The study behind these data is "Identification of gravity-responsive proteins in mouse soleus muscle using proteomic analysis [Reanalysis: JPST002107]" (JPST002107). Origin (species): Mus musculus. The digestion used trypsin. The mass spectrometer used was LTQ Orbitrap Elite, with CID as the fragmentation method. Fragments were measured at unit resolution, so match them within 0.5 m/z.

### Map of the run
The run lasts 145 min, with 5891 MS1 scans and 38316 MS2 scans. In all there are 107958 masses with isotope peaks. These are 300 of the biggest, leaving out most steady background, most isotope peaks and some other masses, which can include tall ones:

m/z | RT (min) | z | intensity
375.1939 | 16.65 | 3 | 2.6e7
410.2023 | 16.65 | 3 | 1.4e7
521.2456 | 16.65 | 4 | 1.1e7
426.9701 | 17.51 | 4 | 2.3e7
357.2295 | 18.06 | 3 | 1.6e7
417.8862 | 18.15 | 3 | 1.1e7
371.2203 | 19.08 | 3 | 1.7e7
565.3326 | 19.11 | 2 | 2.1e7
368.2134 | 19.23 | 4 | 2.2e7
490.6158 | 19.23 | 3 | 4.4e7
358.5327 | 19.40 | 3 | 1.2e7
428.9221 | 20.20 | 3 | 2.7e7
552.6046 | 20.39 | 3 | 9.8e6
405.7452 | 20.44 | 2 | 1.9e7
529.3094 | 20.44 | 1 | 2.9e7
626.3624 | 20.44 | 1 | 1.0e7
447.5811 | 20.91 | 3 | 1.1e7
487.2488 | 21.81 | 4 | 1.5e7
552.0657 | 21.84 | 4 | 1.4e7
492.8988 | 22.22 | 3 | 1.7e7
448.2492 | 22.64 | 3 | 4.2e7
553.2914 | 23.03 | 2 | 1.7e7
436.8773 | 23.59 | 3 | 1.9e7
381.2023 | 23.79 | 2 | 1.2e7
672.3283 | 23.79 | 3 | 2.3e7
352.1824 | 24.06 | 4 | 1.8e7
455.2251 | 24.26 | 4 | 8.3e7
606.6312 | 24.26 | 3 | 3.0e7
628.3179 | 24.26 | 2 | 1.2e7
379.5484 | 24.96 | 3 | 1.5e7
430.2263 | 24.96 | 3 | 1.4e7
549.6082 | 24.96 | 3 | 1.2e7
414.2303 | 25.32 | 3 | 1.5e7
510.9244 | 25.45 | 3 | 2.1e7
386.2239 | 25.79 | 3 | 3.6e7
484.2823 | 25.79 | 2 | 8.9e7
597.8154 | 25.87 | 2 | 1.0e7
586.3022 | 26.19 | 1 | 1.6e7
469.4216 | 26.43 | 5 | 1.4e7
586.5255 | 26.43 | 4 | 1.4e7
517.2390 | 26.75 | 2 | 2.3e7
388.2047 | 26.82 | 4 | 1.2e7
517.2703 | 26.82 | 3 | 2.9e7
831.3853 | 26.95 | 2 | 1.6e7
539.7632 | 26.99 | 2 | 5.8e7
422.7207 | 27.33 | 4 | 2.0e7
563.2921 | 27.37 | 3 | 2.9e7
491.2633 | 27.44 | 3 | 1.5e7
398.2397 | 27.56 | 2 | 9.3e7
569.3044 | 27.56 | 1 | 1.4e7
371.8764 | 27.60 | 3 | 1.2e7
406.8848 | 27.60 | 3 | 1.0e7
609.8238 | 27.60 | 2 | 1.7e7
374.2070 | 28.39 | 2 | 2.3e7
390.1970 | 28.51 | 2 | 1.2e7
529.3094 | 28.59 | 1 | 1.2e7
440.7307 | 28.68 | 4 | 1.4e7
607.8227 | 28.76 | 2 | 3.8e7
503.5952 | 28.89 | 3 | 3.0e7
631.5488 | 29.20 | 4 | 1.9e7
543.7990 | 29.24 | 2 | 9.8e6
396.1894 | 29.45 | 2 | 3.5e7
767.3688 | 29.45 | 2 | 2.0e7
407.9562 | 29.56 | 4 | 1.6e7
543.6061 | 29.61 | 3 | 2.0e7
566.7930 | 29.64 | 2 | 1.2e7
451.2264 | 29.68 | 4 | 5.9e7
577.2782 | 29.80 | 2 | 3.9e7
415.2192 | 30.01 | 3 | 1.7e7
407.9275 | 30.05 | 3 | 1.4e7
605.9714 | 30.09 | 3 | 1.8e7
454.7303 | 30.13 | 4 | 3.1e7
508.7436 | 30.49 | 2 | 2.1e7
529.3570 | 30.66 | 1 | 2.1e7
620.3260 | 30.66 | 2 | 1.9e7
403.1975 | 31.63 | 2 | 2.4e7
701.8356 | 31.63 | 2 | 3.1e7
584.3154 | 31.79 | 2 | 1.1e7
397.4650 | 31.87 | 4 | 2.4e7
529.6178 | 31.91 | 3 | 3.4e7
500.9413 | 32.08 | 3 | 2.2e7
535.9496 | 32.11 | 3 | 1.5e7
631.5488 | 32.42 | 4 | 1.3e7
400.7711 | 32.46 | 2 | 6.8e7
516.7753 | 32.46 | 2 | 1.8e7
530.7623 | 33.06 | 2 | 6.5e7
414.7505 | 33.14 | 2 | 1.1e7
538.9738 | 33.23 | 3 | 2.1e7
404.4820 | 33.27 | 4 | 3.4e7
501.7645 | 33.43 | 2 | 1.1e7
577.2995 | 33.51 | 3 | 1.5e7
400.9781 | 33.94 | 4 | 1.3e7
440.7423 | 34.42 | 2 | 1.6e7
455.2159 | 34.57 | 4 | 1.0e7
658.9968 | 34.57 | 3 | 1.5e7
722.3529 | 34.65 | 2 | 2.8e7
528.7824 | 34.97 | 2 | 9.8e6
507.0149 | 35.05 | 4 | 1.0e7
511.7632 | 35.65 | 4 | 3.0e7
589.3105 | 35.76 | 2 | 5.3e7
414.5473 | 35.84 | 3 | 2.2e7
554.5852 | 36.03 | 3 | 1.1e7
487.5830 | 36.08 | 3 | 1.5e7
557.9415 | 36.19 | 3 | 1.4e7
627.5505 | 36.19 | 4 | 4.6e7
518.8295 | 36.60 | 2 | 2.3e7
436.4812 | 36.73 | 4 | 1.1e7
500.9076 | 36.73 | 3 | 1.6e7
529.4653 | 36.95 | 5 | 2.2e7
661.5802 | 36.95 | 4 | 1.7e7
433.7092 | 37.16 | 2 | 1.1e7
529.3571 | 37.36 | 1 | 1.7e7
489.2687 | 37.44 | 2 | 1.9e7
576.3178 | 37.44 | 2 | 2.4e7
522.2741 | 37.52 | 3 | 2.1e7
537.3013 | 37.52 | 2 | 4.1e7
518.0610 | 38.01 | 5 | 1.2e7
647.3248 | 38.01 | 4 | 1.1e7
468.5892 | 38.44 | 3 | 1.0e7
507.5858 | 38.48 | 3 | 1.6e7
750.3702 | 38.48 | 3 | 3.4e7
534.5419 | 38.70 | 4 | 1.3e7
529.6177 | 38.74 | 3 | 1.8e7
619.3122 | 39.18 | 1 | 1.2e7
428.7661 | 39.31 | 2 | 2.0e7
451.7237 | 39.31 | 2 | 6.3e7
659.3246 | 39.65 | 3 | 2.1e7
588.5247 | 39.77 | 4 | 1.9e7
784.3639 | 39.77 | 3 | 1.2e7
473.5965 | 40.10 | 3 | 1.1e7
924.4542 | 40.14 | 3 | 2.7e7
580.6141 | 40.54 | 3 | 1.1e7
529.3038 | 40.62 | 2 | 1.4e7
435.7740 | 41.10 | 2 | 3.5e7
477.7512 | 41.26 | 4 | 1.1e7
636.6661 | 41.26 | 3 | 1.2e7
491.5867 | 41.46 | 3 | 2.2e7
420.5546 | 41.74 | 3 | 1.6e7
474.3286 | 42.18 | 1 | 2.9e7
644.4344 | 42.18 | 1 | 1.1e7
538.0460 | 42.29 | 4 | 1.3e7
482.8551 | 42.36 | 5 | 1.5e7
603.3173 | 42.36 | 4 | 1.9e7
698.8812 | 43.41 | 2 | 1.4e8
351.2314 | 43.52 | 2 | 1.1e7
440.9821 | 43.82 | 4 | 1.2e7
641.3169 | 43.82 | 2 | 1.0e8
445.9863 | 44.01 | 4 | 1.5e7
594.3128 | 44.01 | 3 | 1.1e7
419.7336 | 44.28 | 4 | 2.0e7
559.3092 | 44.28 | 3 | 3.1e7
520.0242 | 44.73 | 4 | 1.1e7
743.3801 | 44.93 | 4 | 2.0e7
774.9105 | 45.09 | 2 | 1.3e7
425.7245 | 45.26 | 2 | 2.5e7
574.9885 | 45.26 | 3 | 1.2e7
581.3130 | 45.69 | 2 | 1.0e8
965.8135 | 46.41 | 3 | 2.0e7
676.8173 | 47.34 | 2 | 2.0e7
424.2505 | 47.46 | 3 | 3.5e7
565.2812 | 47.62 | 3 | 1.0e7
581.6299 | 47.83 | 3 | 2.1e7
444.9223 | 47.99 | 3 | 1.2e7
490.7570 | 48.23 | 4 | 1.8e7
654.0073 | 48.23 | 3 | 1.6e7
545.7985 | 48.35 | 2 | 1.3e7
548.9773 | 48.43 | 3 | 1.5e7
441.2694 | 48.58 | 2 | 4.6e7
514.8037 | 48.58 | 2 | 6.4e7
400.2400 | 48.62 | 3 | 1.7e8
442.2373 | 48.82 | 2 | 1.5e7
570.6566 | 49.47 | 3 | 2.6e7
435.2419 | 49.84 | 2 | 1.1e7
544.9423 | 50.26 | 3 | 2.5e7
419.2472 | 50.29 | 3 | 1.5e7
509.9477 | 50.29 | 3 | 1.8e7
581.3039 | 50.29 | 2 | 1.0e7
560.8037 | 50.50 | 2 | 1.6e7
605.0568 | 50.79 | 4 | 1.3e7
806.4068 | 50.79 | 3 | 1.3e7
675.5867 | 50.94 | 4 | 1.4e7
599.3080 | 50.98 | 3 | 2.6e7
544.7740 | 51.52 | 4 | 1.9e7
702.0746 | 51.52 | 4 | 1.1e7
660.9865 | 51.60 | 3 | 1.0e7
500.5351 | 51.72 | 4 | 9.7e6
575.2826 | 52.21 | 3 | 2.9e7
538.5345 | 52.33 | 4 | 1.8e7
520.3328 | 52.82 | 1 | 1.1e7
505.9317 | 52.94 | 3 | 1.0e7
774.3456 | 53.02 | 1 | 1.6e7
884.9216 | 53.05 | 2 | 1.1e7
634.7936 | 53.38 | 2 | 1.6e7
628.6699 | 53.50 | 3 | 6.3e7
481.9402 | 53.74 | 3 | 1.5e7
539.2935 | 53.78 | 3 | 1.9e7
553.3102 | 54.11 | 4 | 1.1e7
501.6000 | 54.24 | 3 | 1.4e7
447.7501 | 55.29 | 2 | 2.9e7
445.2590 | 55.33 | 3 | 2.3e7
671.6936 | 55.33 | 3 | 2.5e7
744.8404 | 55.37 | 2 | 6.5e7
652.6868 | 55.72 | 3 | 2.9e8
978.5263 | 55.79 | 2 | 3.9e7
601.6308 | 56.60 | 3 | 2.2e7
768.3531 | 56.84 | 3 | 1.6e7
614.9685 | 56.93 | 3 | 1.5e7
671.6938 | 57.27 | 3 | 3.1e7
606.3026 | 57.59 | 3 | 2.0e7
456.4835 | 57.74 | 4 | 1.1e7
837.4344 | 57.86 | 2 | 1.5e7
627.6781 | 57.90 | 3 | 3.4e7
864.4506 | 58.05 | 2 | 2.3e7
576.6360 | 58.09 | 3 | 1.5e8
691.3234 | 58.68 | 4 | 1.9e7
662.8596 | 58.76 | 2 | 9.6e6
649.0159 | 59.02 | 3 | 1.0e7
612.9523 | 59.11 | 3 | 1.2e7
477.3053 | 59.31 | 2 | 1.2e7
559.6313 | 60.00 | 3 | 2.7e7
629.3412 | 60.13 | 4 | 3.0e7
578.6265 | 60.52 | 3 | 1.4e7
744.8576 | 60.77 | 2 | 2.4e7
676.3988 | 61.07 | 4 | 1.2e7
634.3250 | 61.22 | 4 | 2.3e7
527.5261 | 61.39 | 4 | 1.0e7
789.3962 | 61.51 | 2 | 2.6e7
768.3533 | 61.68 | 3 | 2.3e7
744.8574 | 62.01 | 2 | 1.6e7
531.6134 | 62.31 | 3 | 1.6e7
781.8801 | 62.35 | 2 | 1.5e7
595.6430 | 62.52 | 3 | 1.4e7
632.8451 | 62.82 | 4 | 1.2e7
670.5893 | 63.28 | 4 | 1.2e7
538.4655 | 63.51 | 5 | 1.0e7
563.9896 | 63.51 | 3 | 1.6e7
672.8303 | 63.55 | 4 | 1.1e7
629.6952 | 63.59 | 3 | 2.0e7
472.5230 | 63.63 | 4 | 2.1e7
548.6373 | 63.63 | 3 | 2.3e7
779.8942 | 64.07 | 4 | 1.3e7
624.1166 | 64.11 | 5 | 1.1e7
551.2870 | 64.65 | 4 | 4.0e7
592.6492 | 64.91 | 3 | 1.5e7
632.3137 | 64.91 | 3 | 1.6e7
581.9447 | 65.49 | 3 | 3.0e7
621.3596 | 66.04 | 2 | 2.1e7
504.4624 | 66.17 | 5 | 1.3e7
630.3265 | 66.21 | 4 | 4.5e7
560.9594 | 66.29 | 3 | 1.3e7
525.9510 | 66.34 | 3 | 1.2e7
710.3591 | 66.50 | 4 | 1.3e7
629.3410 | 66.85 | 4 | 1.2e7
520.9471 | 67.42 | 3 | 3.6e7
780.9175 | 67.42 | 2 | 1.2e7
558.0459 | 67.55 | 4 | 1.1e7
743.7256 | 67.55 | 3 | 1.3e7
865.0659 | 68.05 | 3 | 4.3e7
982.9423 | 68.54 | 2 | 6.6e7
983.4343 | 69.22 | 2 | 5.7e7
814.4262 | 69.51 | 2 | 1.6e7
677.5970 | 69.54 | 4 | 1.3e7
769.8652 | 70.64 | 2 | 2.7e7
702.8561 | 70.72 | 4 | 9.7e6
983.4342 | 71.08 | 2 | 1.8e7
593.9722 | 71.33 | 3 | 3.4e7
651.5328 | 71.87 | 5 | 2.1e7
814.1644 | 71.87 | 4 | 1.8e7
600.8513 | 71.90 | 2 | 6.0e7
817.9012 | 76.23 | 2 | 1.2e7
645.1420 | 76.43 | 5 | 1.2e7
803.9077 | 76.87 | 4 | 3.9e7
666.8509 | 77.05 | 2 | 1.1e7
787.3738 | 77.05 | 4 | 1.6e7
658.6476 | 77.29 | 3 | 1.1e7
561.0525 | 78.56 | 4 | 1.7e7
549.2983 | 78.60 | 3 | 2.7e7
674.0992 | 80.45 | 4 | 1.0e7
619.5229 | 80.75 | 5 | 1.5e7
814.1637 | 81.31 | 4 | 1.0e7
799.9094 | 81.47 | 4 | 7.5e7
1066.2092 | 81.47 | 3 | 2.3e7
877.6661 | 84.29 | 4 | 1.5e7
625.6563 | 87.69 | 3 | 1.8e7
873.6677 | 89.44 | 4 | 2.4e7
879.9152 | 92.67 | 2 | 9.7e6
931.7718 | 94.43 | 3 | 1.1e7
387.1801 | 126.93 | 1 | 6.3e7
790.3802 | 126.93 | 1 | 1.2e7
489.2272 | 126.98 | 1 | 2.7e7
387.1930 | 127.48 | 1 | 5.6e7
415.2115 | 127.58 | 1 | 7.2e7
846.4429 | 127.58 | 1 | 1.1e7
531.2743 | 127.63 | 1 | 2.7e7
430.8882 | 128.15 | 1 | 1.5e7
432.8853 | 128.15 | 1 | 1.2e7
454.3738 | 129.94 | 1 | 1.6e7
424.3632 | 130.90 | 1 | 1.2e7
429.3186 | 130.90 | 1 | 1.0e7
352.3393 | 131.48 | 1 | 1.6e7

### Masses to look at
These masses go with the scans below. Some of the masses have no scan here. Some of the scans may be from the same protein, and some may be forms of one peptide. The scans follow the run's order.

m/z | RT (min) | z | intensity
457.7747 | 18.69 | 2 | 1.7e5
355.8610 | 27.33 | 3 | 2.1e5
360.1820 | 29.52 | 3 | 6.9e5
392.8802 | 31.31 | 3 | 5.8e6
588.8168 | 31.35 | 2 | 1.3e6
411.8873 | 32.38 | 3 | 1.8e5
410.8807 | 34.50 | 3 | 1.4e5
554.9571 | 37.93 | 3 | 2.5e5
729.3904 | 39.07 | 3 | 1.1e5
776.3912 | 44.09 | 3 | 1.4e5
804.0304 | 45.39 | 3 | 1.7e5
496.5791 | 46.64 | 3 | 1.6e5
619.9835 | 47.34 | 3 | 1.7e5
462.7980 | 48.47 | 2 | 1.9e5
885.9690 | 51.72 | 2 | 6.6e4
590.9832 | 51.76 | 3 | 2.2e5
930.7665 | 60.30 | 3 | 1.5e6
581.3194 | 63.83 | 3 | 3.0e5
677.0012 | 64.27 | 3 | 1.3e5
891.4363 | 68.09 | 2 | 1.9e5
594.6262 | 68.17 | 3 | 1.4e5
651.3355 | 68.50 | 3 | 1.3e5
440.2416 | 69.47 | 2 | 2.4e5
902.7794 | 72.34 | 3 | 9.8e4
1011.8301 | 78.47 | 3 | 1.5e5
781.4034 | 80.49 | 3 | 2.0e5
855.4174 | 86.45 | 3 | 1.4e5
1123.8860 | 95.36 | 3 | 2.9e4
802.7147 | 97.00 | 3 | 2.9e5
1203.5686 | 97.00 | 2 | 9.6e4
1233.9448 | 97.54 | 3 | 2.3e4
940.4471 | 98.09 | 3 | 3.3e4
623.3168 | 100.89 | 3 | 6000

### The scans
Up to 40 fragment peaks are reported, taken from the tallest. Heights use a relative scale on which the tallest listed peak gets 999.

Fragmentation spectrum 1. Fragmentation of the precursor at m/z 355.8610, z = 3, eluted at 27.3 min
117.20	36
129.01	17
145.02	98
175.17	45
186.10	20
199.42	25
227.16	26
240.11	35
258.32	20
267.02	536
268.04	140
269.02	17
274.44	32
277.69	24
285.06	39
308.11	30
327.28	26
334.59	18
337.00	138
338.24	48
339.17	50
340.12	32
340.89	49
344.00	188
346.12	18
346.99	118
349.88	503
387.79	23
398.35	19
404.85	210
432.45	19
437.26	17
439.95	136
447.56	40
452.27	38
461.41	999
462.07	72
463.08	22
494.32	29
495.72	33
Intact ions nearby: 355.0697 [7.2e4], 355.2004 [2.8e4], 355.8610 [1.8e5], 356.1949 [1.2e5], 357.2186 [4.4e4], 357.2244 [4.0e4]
Possible identities:
1. GSLK[Carbamidomethyl]ADYVR (confidence 45%)
2. GSLKAD[Carbamidomethyl]YVR (confidence 30%)
3. none of these (confidence 25%)
Too few site-determining ions to place the modification firmly.
Source protein: Myosin regulatory light chain 2, ventricular/cardiac muscle isoform (Myl2, P51667), if the peptide is right
Peak labels (best match): 175.17 y1; 404.85 y6(2+); 461.41 y7(2+); 337.00 y8(3+); 145.02 b2; 117.20 a2; 349.88 prec-H2O(3+)

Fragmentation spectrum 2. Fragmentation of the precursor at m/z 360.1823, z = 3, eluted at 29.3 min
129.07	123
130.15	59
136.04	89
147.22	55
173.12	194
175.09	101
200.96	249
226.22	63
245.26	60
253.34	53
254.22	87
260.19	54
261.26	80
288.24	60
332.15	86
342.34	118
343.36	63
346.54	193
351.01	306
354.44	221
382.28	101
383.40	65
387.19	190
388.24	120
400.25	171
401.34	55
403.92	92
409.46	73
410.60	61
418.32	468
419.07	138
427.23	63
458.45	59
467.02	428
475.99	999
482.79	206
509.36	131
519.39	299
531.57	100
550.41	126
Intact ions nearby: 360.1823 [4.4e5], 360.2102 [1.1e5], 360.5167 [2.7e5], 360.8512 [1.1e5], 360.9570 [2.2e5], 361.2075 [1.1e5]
Possible identities:
1. RSVGEMASNK (confidence 99%)
Source protein: 3',5'-cyclic-AMP phosphodiesterase 4C (Pde4c, Q3UEI1)
Peak labels: 147.22 y1; 261.26 y2; 550.41 y5; 418.32 y8(2+); 400.25 b4; 467.02 b9(2+); 226.22 b2-H2O; 382.28 b4-H2O; 129.07 a1 or y1-H2O; 354.44 prec-H2O(3+); 401.34 b4 M+1

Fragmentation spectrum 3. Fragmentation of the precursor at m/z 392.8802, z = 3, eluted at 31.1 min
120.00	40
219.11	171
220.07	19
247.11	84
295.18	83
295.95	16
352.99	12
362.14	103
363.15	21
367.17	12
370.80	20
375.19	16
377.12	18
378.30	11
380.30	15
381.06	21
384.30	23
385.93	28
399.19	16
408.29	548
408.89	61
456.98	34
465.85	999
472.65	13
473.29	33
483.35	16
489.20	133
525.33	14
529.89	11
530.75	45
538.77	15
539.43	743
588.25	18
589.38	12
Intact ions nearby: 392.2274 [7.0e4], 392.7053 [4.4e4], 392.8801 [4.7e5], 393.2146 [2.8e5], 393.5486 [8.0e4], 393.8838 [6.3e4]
Possible identities:
1. VFDPEGKGSLK (confidence 90%)
Source protein: Myosin regulatory light chain 2, ventricular/cardiac muscle isoform (Myl2, P51667)
Peak labels: 408.29 y8(2+); 465.85 y9(2+); 539.43 y10(2+); 247.11 b2; 362.14 b3; 219.11 a2; 120.00 imm. F; 363.15 b3 M+1

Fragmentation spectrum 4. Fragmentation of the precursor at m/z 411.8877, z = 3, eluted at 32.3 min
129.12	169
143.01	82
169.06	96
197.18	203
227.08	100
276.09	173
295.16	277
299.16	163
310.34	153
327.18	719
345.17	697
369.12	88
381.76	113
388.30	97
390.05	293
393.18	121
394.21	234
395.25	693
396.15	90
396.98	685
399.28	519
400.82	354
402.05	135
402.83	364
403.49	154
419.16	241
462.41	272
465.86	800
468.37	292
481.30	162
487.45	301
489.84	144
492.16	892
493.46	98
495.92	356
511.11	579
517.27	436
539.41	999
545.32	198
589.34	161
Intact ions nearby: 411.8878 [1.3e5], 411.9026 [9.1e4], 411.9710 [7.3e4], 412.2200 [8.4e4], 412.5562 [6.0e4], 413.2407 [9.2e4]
Against scan 3, this peptide measures about 57.02 Da heavier. Shared peaks include that scan's y9(2+) and y10(2+). Shifted by that mass: scan 3's b3 to 419.16.
Possible identities:
1. [Carbamidomethyl]-VFDPEGKGSLK (confidence 75%)
2. none of these (confidence 25%)
Source protein: Myosin regulatory light chain 2, ventricular/cardiac muscle isoform (Myl2, P51667), if the peptide is right
Peak labels: 589.34 y6; 295.16 y6(2+); 465.86 y9(2+); 539.41 y10(2+); 419.16 b3; 276.09 a2; 129.12 a1 or y1-H2O

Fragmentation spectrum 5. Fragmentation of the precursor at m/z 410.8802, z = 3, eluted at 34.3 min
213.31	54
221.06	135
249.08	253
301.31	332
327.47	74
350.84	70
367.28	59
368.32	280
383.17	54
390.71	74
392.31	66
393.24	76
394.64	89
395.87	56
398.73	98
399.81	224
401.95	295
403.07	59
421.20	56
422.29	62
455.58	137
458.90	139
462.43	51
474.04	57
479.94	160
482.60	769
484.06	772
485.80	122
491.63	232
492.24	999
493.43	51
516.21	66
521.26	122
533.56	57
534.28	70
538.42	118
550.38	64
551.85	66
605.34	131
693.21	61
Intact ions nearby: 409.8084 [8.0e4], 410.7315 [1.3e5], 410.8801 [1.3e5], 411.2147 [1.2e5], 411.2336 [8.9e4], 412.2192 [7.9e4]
Possible identities:
1. [Gln->pyro-Glu]-QHPSTFQFKK (confidence 99%)
Source protein: Nebulin (Neb, A0A571BF46)
Peak labels: 422.29 y3; 550.38 y4; 399.81 y6(2+); 492.24 y8(2+); 249.08 b2; 534.28 b5; 516.21 b5-H2O; 221.06 a2

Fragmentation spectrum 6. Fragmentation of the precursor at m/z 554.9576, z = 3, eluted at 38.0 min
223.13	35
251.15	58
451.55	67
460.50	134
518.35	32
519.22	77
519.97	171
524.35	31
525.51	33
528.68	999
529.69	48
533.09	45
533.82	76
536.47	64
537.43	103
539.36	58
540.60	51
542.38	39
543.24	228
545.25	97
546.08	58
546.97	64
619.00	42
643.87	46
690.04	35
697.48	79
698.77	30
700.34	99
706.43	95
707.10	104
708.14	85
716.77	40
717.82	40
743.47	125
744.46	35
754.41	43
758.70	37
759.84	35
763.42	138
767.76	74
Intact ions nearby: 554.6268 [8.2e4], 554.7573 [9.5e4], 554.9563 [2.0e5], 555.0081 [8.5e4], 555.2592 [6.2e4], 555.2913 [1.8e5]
Possible identities:
1. HLYTIDWN[Deamidated]KDKTK (confidence 65%)
2. HLYTIDWNKDKTK at M+1 (confidence 10%)
3. none of these (confidence 25%)
Either deamidation, or the instrument picked a heavier isotope.
Source protein: Nebulin (Neb, A0A571BF46), if the peptide is right
Peak labels (best match): 460.50 y7(2+); 518.35 y8(2+); 707.10 y11(2+); 763.42 y12(2+); 251.15 b2; 743.47 b6; 223.13 a2; 744.46 b6 M+1

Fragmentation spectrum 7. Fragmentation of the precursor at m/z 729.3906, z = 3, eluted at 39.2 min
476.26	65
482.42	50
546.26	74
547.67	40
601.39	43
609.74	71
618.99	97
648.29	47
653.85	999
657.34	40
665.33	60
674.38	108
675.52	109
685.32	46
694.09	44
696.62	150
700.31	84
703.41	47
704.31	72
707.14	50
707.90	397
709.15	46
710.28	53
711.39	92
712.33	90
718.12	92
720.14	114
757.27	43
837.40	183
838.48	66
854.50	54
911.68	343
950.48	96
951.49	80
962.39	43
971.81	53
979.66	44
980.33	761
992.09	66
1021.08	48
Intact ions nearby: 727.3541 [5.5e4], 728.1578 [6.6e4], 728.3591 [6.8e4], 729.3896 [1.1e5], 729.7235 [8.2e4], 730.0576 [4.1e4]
Possible identities:
1. VKHNQENISSVLYKENVGK (confidence 99%)
Source protein: Nebulin (Neb, A0A571BF46)
Peak labels: 546.26 y5; 674.38 y6; 837.40 y7; 950.48 y8; 854.50 y15(2+); 911.68 y16(2+); 980.33 y17(2+); 653.85 y17(3+); 696.62 y18(3+); 618.99 b11(2+); 675.52 b12(2+); 992.09 b17(2+); 657.34 y6-NH3; 838.48 y7 M+1

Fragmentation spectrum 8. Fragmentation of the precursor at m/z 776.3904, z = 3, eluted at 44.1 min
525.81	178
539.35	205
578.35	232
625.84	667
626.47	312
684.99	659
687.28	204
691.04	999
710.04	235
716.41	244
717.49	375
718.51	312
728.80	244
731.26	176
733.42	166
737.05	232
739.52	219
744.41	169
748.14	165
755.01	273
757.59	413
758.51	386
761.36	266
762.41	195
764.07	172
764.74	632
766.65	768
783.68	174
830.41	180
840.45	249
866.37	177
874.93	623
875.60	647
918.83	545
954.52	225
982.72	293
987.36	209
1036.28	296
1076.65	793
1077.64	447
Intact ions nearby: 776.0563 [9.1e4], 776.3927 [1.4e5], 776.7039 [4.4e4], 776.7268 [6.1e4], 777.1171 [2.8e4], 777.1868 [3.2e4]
Possible identities:
1. [Carbamyl]-TLPHSPGSAGEPQASQTVQVHR (confidence 70%)
2. none of these (confidence 30%)
Source protein: Myomesin-3 (Myom3, A2ABU4), if the peptide is right
Peak labels: 739.52 y6; 954.52 y8; 625.84 y11(2+); 874.93 y17(2+); 918.83 y18(2+); 987.36 y19(2+); 733.42 b7; 687.28 b14(2+); 731.26 b15(2+); 710.04 y13-H2O(2+); 539.35 y4 or b11(2+)

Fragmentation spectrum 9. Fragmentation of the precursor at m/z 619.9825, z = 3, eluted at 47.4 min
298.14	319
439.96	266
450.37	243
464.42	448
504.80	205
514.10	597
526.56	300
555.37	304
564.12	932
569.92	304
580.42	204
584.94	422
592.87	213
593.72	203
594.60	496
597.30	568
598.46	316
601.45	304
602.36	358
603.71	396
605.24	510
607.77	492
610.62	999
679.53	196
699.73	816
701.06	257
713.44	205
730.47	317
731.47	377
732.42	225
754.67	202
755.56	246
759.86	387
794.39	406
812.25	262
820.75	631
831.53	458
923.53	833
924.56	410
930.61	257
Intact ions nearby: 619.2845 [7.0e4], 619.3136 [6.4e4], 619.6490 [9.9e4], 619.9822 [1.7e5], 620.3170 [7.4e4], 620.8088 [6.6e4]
Possible identities:
1. HKGC[Carbamidomethyl]FTPVVTDPITER at M+1 (confidence 60%)
2. none of these (confidence 40%)
Source protein: Nebulin (Neb, A0A571BF46), if the peptide is right
Peak labels: 730.47 y6; 831.53 y7; 930.61 y8; 564.12 y10(2+); 731.47 b6; 464.42 b8(2+); 514.10 b9(2+); 504.80 b9-H2O(2+); 713.44 b6-H2O or y6-NH3; 732.42 b6 M+1

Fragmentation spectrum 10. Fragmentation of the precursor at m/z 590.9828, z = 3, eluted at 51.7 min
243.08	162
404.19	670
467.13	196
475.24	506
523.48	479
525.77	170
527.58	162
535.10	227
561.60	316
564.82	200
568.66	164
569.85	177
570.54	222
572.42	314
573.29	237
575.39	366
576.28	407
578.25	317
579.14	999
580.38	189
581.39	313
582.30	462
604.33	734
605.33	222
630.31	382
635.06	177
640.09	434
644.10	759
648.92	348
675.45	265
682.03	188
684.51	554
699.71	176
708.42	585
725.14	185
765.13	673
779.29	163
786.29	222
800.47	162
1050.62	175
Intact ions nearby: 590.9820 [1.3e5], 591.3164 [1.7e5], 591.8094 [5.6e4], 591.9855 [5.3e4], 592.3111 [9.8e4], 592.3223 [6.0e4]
Possible identities:
1. ELLELQREGVEAGTAR (confidence 99%)
Source protein: Synemin (Synm, Q70IV5)
Peak labels: 404.19 y4; 475.24 y5; 604.33 y6; 523.48 y10(2+); 644.10 y12(2+); 708.42 y13(2+); 765.13 y14(2+); 243.08 b2; 535.10 b9(2+); 648.92 b11(2+); 684.51 b12(2+); 635.06 y12-H2O(2+); 1050.62 b9-H2O; 525.77 b9-H2O(2+); 675.45 b12-H2O(2+); 605.33 y6 M+1

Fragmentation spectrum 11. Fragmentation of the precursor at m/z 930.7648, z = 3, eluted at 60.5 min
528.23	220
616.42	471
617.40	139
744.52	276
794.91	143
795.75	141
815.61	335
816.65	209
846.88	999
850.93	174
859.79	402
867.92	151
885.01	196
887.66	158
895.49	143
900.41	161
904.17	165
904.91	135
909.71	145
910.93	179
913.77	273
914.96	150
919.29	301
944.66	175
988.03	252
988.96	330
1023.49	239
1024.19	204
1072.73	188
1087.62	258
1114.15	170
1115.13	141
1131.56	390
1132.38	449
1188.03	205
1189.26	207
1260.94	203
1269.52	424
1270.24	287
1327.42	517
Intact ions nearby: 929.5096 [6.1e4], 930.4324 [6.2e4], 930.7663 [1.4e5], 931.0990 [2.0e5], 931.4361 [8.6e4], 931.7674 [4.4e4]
Possible identities:
1. HDC[Carbamidomethyl]DLLREQYEEEQEAKAELQR at M+1 (confidence 90%)
Source protein: Myosin-1 (Myh1, Q5SX40) (or a close relative)
Peak labels: 616.42 y5; 744.52 y6; 815.61 y7; 944.66 y8; 1072.73 y9; 1131.56 y18(2+); 1189.26 y19(2+); 1269.52 y20(2+); 846.88 y20(3+); 885.01 y21(3+); 528.23 b4; 794.91 b12(2+); 859.79 b13(2+); 988.03 b15(2+); 1023.49 b16(2+); 1087.62 b17(2+); 1114.15 b18-H2O(2+); 617.40 y5 M+1; 816.65 y7 M+1

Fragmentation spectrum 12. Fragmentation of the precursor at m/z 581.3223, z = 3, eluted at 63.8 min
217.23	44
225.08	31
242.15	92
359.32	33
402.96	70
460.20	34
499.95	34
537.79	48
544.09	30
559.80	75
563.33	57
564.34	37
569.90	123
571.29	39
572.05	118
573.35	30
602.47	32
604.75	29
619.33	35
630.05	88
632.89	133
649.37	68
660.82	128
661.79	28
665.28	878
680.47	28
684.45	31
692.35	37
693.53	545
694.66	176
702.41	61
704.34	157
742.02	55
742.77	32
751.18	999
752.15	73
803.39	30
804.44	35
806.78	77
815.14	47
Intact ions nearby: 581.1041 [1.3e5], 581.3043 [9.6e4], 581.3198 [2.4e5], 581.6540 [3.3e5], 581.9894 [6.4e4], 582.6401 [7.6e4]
Possible identities: unassigned

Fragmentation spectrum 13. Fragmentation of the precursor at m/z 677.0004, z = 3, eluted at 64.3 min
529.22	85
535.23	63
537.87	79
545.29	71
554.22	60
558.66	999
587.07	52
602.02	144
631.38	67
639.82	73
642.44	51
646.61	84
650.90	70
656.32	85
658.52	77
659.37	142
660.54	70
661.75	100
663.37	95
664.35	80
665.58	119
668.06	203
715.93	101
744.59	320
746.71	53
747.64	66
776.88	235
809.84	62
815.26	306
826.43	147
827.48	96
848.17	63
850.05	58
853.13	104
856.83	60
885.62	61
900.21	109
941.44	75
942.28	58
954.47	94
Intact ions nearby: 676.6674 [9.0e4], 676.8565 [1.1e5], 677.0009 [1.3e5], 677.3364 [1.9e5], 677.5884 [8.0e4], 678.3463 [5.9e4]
Possible identities:
1. ENQKNFSLLQYQC[Carbamidomethyl]DLK at M+1 (confidence 90%)
Source protein: Nebulin (Neb, A0A571BF46)
Peak labels: 535.23 y4; 663.37 y5; 826.43 y6; 954.47 y7; 537.87 b9(2+); 602.02 b10(2+); 747.64 b12(2+)

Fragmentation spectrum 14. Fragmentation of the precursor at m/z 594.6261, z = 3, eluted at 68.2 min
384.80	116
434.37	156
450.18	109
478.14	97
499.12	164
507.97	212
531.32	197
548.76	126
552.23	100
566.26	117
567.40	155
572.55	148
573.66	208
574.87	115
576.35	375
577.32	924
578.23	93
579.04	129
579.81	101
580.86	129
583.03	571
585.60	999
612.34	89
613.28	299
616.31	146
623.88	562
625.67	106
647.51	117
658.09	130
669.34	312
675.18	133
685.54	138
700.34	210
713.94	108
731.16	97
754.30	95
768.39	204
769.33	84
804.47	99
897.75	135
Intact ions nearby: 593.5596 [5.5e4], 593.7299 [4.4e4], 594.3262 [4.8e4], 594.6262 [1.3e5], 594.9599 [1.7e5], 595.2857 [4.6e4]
Possible identities:
1. C[Carbamidomethyl]PIQGLVEGQSYQFR (confidence 99%)
Source protein: Myomesin-3 (Myom3, A2ABU4)
Peak labels: 450.18 y3; 613.28 y4; 700.34 y5; 507.97 y8(2+); 669.34 b6; 768.39 b7; 384.80 b7(2+); 585.60 b11(2+); 804.47 b14(2+); 576.35 b11-H2O(2+); 769.33 b7 M+1

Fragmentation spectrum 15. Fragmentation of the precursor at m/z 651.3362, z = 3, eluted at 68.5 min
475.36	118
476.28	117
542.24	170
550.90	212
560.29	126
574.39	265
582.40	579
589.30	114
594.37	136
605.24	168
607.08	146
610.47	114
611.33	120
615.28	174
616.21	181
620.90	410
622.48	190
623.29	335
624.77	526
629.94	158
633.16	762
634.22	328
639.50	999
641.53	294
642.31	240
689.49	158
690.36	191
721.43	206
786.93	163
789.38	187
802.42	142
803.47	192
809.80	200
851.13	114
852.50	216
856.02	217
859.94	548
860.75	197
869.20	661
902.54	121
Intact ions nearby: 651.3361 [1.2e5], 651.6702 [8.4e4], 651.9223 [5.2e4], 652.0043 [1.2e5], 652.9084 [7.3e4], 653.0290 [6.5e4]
Possible identities:
1. SKTSFHTPVDMFSVVAAK (confidence 90%)
Source protein: Nebulin (Neb, A0A571BF46)
Peak labels: 574.39 y6; 721.43 y7; 852.50 y8; 582.40 y11(2+); 633.16 y12(2+); 869.20 y16(2+); 789.38 b7; 550.90 b10(2+); 616.21 b11(2+)

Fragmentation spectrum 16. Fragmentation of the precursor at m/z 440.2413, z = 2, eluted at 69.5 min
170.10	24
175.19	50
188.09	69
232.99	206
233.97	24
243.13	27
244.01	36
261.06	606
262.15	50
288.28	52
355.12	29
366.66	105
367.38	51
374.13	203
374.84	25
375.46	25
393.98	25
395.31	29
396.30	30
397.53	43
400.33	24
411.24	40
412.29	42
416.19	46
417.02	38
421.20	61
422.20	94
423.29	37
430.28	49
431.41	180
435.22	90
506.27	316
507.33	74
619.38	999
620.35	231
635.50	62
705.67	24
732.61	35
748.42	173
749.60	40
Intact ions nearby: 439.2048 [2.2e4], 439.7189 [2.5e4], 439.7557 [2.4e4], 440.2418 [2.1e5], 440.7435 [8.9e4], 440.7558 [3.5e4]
Possible identities:
1. MELAFLR (confidence 99%)
Source protein: Myomesin-3 (Myom3, A2ABU4)
Peak labels: 175.19 y1; 288.28 y2; 435.22 y3; 506.27 y4; 619.38 y5; 748.42 y6; 374.84 y6(2+); 261.06 b2; 374.13 b3; 243.13 b2-H2O; 232.99 a2; 431.41 prec-H2O(2+); 507.33 y4 M+1; 620.35 y5 M+1; 749.60 y6 M+1

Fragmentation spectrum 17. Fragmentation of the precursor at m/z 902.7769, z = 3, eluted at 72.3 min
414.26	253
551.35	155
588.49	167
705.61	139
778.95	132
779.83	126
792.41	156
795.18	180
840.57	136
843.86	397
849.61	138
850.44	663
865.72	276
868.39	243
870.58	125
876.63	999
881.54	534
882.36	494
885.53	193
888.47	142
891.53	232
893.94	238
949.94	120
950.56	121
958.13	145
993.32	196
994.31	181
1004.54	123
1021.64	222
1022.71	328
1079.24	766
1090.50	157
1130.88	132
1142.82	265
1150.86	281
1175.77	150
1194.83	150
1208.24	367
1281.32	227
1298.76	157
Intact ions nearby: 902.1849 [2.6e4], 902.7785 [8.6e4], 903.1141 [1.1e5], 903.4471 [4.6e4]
Possible identities:
1. KRIEGGSSNVFSM[Oxidation]FEQTQIQEFK (confidence 90%)
Source protein: Myosin regulatory light chain 2, ventricular/cardiac muscle isoform (Myl2, P51667)
Peak labels: 551.35 y4; 792.41 y6; 1021.64 y8; 1150.86 y9; 1090.50 y19(2+); 1175.77 b11; 588.49 b11(2+); 705.61 b13(2+); 778.95 b14(2+); 843.86 b15(2+); 958.13 b17(2+); 1142.82 b20(2+); 876.63 y7-NH3

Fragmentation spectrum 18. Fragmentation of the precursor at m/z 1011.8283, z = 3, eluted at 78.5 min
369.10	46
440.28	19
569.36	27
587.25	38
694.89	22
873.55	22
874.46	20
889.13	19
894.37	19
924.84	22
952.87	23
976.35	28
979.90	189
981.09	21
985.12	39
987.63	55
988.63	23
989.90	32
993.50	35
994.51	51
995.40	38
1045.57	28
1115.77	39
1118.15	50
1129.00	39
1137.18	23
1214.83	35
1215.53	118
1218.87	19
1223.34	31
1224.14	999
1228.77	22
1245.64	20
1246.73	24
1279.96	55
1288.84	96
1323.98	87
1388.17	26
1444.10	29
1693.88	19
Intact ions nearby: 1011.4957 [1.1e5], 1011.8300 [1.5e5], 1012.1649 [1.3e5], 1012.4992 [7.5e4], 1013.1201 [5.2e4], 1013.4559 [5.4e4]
Possible identities:
1. EEQAEPDGTEVADKAAYLQNLN[Deamidated]SADLLK (confidence 20%)
2. EEQAEPDGTEVADKAAYLQN[Deamidated]LNSADLLK (confidence 10%)
3. EEQAEPDGTEVADKAAYLQNLNSADLLK at M+1 (confidence 10%)
4. EEQAEPDGTEVADKAAYLQ[Deamidated]NLNSADLLK (confidence 10%)
5. none of these (confidence 50%)
Source protein: Myosin-1 (Myh1, Q5SX40), if the peptide is right
Peak labels (best match): 924.84 y17(2+); 1118.15 y21(2+); 1224.14 y23(2+); 1288.84 y24(2+); 1323.98 y25(2+); 587.25 b5; 1137.18 b21(2+); 369.10 b3-H2O; 569.36 b5-H2O; 1215.53 y23-H2O(2+) or y23-NH3(2+)

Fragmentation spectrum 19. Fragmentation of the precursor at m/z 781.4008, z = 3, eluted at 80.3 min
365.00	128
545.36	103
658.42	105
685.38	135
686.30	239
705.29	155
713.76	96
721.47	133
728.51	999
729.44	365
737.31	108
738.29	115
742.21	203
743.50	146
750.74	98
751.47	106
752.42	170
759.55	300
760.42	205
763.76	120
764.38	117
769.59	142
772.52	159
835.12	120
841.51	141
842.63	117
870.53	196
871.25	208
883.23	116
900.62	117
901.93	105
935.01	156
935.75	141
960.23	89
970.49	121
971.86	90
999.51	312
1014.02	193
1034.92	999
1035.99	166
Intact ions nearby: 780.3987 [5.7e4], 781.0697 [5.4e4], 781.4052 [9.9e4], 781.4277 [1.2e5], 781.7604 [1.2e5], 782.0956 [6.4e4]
Possible identities:
1. LC[Carbamidomethyl]AQ[Deamidated]EADALRNQALELEQLR (confidence 65%)
2. LC[Carbamidomethyl]AQEADALRNQALELEQLR at M+1 (confidence 25%)
3. none of these (confidence 10%)
Source protein: Synemin (Synm, Q70IV5)
Peak labels (best match): 545.36 y4; 658.42 y5; 900.62 y7; 685.38 y11(2+); 742.21 y12(2+); 835.12 y14(2+); 870.53 y15(2+); 935.01 y16(2+); 999.51 y17(2+); 1034.92 y18(2+); 686.30 b12(2+)

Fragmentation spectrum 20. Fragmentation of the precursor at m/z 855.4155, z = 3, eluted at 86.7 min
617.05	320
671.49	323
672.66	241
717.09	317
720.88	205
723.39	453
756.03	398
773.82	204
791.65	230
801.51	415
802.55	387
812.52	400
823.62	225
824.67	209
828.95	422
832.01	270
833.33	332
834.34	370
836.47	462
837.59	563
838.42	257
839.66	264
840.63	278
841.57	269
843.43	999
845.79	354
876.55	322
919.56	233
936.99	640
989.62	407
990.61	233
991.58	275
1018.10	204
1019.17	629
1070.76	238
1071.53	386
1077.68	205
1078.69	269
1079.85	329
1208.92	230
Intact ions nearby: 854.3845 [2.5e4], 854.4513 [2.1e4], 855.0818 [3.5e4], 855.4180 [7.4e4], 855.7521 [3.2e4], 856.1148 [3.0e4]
Possible identities:
1. EGNDLYHEMIESGVINLKDATSK at M+1 (confidence 40%)
2. none of these (confidence 60%)
Source protein: ATP synthase F(1) complex catalytic subunit beta, mitochondrial (Atp5f1b, P56480), if the peptide is right
Peak labels: 876.55 y8; 989.62 y9; 617.05 y12(2+); 1018.10 y18(2+); 717.09 y19(3+); 1079.85 b19(2+); 1070.76 b19-H2O(2+) or y10-H2O; 1208.92 b22(2+) or y22-H2O(2+); 990.61 y9 M+1

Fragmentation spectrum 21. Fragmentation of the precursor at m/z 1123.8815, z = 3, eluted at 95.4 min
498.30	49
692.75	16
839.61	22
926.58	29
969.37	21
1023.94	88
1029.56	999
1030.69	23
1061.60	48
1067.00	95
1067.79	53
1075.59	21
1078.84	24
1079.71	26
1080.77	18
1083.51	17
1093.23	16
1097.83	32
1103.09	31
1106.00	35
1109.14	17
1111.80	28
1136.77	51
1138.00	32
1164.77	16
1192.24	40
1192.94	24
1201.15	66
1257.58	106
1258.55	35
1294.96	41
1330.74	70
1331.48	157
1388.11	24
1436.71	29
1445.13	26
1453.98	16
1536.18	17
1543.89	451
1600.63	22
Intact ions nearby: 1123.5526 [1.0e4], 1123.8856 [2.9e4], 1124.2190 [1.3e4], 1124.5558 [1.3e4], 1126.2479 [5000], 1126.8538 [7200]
Possible identities:
1. GIIPTNLFLQ[Deamidated]DEDEDEDELAGKSPEDLPLR (confidence 40%)
2. none of these (confidence 60%)
Source protein: Wolframin (Wfs1, P56695), if the peptide is right
Peak labels: 498.30 y4; 926.58 y8; 1111.80 y10; 1136.77 y20(2+); 1201.15 y21(2+); 1331.48 y23(2+); 1388.11 y24(2+); 1445.13 y25(2+); 1543.89 y27(2+); 1600.63 y28(2+); 1436.71 b26(2+); 1192.24 y21-H2O(2+); 1023.94 y27-H2O(3+) or y27-NH3(3+)

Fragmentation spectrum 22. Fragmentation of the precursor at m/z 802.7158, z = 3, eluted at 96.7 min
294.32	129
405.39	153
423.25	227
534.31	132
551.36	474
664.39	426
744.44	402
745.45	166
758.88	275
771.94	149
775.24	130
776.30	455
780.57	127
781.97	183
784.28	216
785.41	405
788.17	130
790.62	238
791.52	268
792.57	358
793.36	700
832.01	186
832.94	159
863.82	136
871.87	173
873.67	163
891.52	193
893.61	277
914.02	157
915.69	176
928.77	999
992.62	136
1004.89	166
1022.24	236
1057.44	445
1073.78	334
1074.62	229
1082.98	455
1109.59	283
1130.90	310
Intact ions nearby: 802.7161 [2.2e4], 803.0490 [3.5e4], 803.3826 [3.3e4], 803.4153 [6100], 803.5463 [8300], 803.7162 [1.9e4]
Compared with scan 17, this peptide measures about 300.18 Da lighter. Shared peaks include that scan's y4 and y6. Moved by the same mass, divided by the ion's charge: that scan's b20(2+) to 992.62 (b18(2+) here).
Possible identities:
1. IEGGSSNVFSMFEQTQIQEFK (confidence 99%)
Source protein: Myosin regulatory light chain 2, ventricular/cardiac muscle isoform (Myl2, P51667)
Peak labels: 294.32 y2; 423.25 y3; 551.36 y4; 664.39 y5; 792.57 y6; 893.61 y7; 832.01 y13(2+); 1082.98 y19(2+); 744.44 b8; 891.52 b9; 1109.59 b11; 871.87 b16(2+); 928.77 b17(2+); 992.62 b18(2+); 1057.44 b19(2+); 1130.90 b20(2+); 405.39 y3-H2O; 534.31 y4-NH3; 1073.78 y19-H2O(2+); 745.45 b8 M+1

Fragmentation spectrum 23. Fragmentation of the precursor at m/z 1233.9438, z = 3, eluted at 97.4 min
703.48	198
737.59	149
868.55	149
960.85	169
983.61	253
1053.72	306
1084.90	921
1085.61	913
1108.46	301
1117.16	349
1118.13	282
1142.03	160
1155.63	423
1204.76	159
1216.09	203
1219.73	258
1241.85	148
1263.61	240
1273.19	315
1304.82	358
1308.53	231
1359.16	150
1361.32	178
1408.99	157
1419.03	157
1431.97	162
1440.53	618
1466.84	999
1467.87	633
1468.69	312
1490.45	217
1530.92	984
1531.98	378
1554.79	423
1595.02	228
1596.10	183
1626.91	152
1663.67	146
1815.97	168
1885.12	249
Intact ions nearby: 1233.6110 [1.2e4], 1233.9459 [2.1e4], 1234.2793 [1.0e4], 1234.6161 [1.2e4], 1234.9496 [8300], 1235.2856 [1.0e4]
Possible identities:
1. FTQAGSEVSALLGRIPSAVGYQ[Deamidated]PTLATDMGTM[Oxidation]QER (confidence 55%)
2. FTQAGSEVSALLGRIPSAVGYQ[Deamidated]PTLATDM[Oxidation]GTMQER (confidence 15%)
3. none of these (confidence 30%)
Too few site-determining ions to place the modification firmly.
Source protein: ATP synthase F(1) complex catalytic subunit beta, mitochondrial (Atp5f1b, P56480), if the peptide is right
Peak labels (best match): 737.59 y6; 868.55 y7; 983.61 y8; 1155.63 y10; 1466.84 y13; 1815.97 y16; 1085.61 y20(2+); 1142.03 y21(2+); 1490.45 y28(2+); 1554.79 y29(2+); 1626.91 y31(2+); 1204.76 b12; 1530.92 b15; 1885.12 b19; 1273.19 b25(2+); 1359.16 b27(2+); 1431.97 y27-H2O(2+); 703.48 b7-H2O; 1467.87 y13 M+1; 1531.98 b15 M+1

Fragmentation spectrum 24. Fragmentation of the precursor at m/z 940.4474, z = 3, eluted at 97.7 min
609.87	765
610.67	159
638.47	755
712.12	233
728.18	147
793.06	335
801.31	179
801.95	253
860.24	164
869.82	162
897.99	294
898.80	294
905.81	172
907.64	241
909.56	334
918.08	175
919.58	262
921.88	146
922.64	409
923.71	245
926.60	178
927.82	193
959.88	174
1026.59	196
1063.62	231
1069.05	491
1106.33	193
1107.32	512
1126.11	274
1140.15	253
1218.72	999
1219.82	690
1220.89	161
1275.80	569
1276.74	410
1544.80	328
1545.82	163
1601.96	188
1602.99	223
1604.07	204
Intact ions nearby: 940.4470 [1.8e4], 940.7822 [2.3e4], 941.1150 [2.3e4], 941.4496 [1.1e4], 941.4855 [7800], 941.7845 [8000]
Possible identities:
1. [Carbamidomethyl]-FSKEEIDQMFAAFPPDVTGNLDYK (confidence 20%)
2. FSKEEIDQM[Carbamidomethyl]FAAFPPDVTGNLDYK (confidence 5%)
3. FSK[Carbamidomethyl]EEIDQMFAAFPPDVTGNLDYK (confidence 5%)
4. none of these (confidence 70%)
Too few site-determining ions to place the modification firmly.
Source protein: Myosin regulatory light chain 2, ventricular/cardiac muscle isoform (Myl2, P51667), if the peptide is right
Peak labels (best match): 909.56 y8; 1218.72 y11; 609.87 y11(2+); 728.18 b12(2+); 1601.96 b13; 801.31 b13(2+); 1219.82 y11 M+1; 1602.99 b13 M+1

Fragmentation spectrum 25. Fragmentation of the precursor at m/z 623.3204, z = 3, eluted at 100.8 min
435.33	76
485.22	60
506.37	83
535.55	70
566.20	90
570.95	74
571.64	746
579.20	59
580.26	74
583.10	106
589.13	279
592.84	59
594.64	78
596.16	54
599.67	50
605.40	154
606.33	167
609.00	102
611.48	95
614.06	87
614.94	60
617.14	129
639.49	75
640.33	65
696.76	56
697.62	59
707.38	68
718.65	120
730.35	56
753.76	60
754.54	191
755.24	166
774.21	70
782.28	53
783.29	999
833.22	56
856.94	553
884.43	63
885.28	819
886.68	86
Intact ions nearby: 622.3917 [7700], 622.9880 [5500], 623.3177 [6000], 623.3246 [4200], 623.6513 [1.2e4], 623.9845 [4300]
Possible identities:
1. VGFGN[Deamidated]DLERMELAFLR (confidence 80%)
2. VGFGNDLERMELAFLR at M+1 (confidence 15%)
Either deamidation, or the instrument picked a heavier isotope.
Source protein: Myomesin-3 (Myom3, A2ABU4)
Peak labels (best match): 435.33 y3; 506.37 y4; 583.10 y9(2+); 639.49 y10(2+); 754.54 y12(2+); 783.29 y13(2+); 571.64 y14(3+); 885.28 y15(2+); 833.22 b8

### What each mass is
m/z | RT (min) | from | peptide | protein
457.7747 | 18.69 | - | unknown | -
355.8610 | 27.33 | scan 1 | GSLK[Carbamidomethyl]ADYVR (only a guess) | Myl2, if the peptide is right
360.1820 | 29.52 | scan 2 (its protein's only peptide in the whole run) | RSVGEMASNK | Pde4c (rests on one peptide)
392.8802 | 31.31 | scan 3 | VFDPEGKGSLK | Myl2
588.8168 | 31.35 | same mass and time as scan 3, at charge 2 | VFDPEGKGSLK | Myl2
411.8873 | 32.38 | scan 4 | [Carbamidomethyl]-VFDPEGKGSLK (uncertain) | Myl2, if the peptide is right
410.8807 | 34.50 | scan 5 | [Gln->pyro-Glu]-QHPSTFQFKK | Neb
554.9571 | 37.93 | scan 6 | HLYTIDWN[Deamidated]KDKTK (uncertain) | Neb, if the peptide is right
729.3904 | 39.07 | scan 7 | VKHNQENISSVLYKENVGK | Neb
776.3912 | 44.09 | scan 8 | [Carbamyl]-TLPHSPGSAGEPQASQTVQVHR (uncertain) | Myom3, if the peptide is right
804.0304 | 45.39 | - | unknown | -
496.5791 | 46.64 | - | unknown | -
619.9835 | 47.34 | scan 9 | HKGC[Carbamidomethyl]FTPVVTDPITER at M+1 (uncertain) | Neb, if the peptide is right
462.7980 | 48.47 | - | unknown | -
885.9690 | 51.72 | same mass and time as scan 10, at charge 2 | ELLELQREGVEAGTAR | Synm
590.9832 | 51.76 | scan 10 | ELLELQREGVEAGTAR | Synm
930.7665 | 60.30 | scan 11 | HDC[Carbamidomethyl]DLLREQYEEEQEAKAELQR at M+1 | Myh1 (or a close relative)
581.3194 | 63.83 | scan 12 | unknown | -
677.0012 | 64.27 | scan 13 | ENQKNFSLLQYQC[Carbamidomethyl]DLK at M+1 | Neb
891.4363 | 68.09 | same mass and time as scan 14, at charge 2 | C[Carbamidomethyl]PIQGLVEGQSYQFR | Myom3
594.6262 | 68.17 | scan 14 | C[Carbamidomethyl]PIQGLVEGQSYQFR | Myom3
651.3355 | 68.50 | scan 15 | SKTSFHTPVDMFSVVAAK | Neb
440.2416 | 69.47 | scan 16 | MELAFLR | Myom3
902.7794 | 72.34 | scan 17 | KRIEGGSSNVFSM[Oxidation]FEQTQIQEFK | Myl2
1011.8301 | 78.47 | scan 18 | EEQAEPDGTEVADKAAYLQNLN[Deamidated]SADLLK (only a guess) | Myh1, if the peptide is right
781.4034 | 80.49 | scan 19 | LC[Carbamidomethyl]AQ[Deamidated]EADALRNQALELEQLR (modification uncertain) | Synm
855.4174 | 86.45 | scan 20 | EGNDLYHEMIESGVINLKDATSK at M+1 (only a guess) | Atp5f1b, if the peptide is right
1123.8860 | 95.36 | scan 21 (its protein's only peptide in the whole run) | GIIPTNLFLQ[Deamidated]DEDEDEDELAGKSPEDLPLR (only a guess) | Wfs1, if the peptide is right (rests on one peptide)
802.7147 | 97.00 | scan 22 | IEGGSSNVFSMFEQTQIQEFK | Myl2
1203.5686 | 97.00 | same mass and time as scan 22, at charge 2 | IEGGSSNVFSMFEQTQIQEFK | Myl2
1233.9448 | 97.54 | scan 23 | FTQAGSEVSALLGRIPSAVGYQ[Deamidated]PTLATDMGTM[Oxidation]QER (uncertain) | Atp5f1b, if the peptide is right
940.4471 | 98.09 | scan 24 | [Carbamidomethyl]-FSKEEIDQMFAAFPPDVTGNLDYK (only a guess) | Myl2, if the peptide is right
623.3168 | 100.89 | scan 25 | VGFGN[Deamidated]DLERMELAFLR (uncertain) | Myom3

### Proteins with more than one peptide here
- Scans 3, 17 and 22: 3 peptides of Myosin regulatory light chain 2, ventricular/cardiac muscle isoform (Myl2, P51667). These scans cover residues 8-30 and 105-115 of its 166 residues. Scans 1, 4 and 24 may belong here too.
- Scans 5, 7, 13 and 15: 4 peptides of Nebulin (Neb, A0A571BF46). These scans cover residues 1860-1877, 2201-2210, 6833-6848 and 7114-7132 of its 7488 residues. Scans 6 and 9 may belong here too.
- Scans 10 and 19: 2 peptides of Synemin (Synm, Q70IV5). These scans cover residues 91-106 and 229-248 of its 1561 residues.
- Scans 14, 16 and 25: 3 peptides of Myomesin-3 (Myom3, A2ABU4). These scans cover residues 102-117 and 433-447 of its 1439 residues. Scan 8 may belong here too.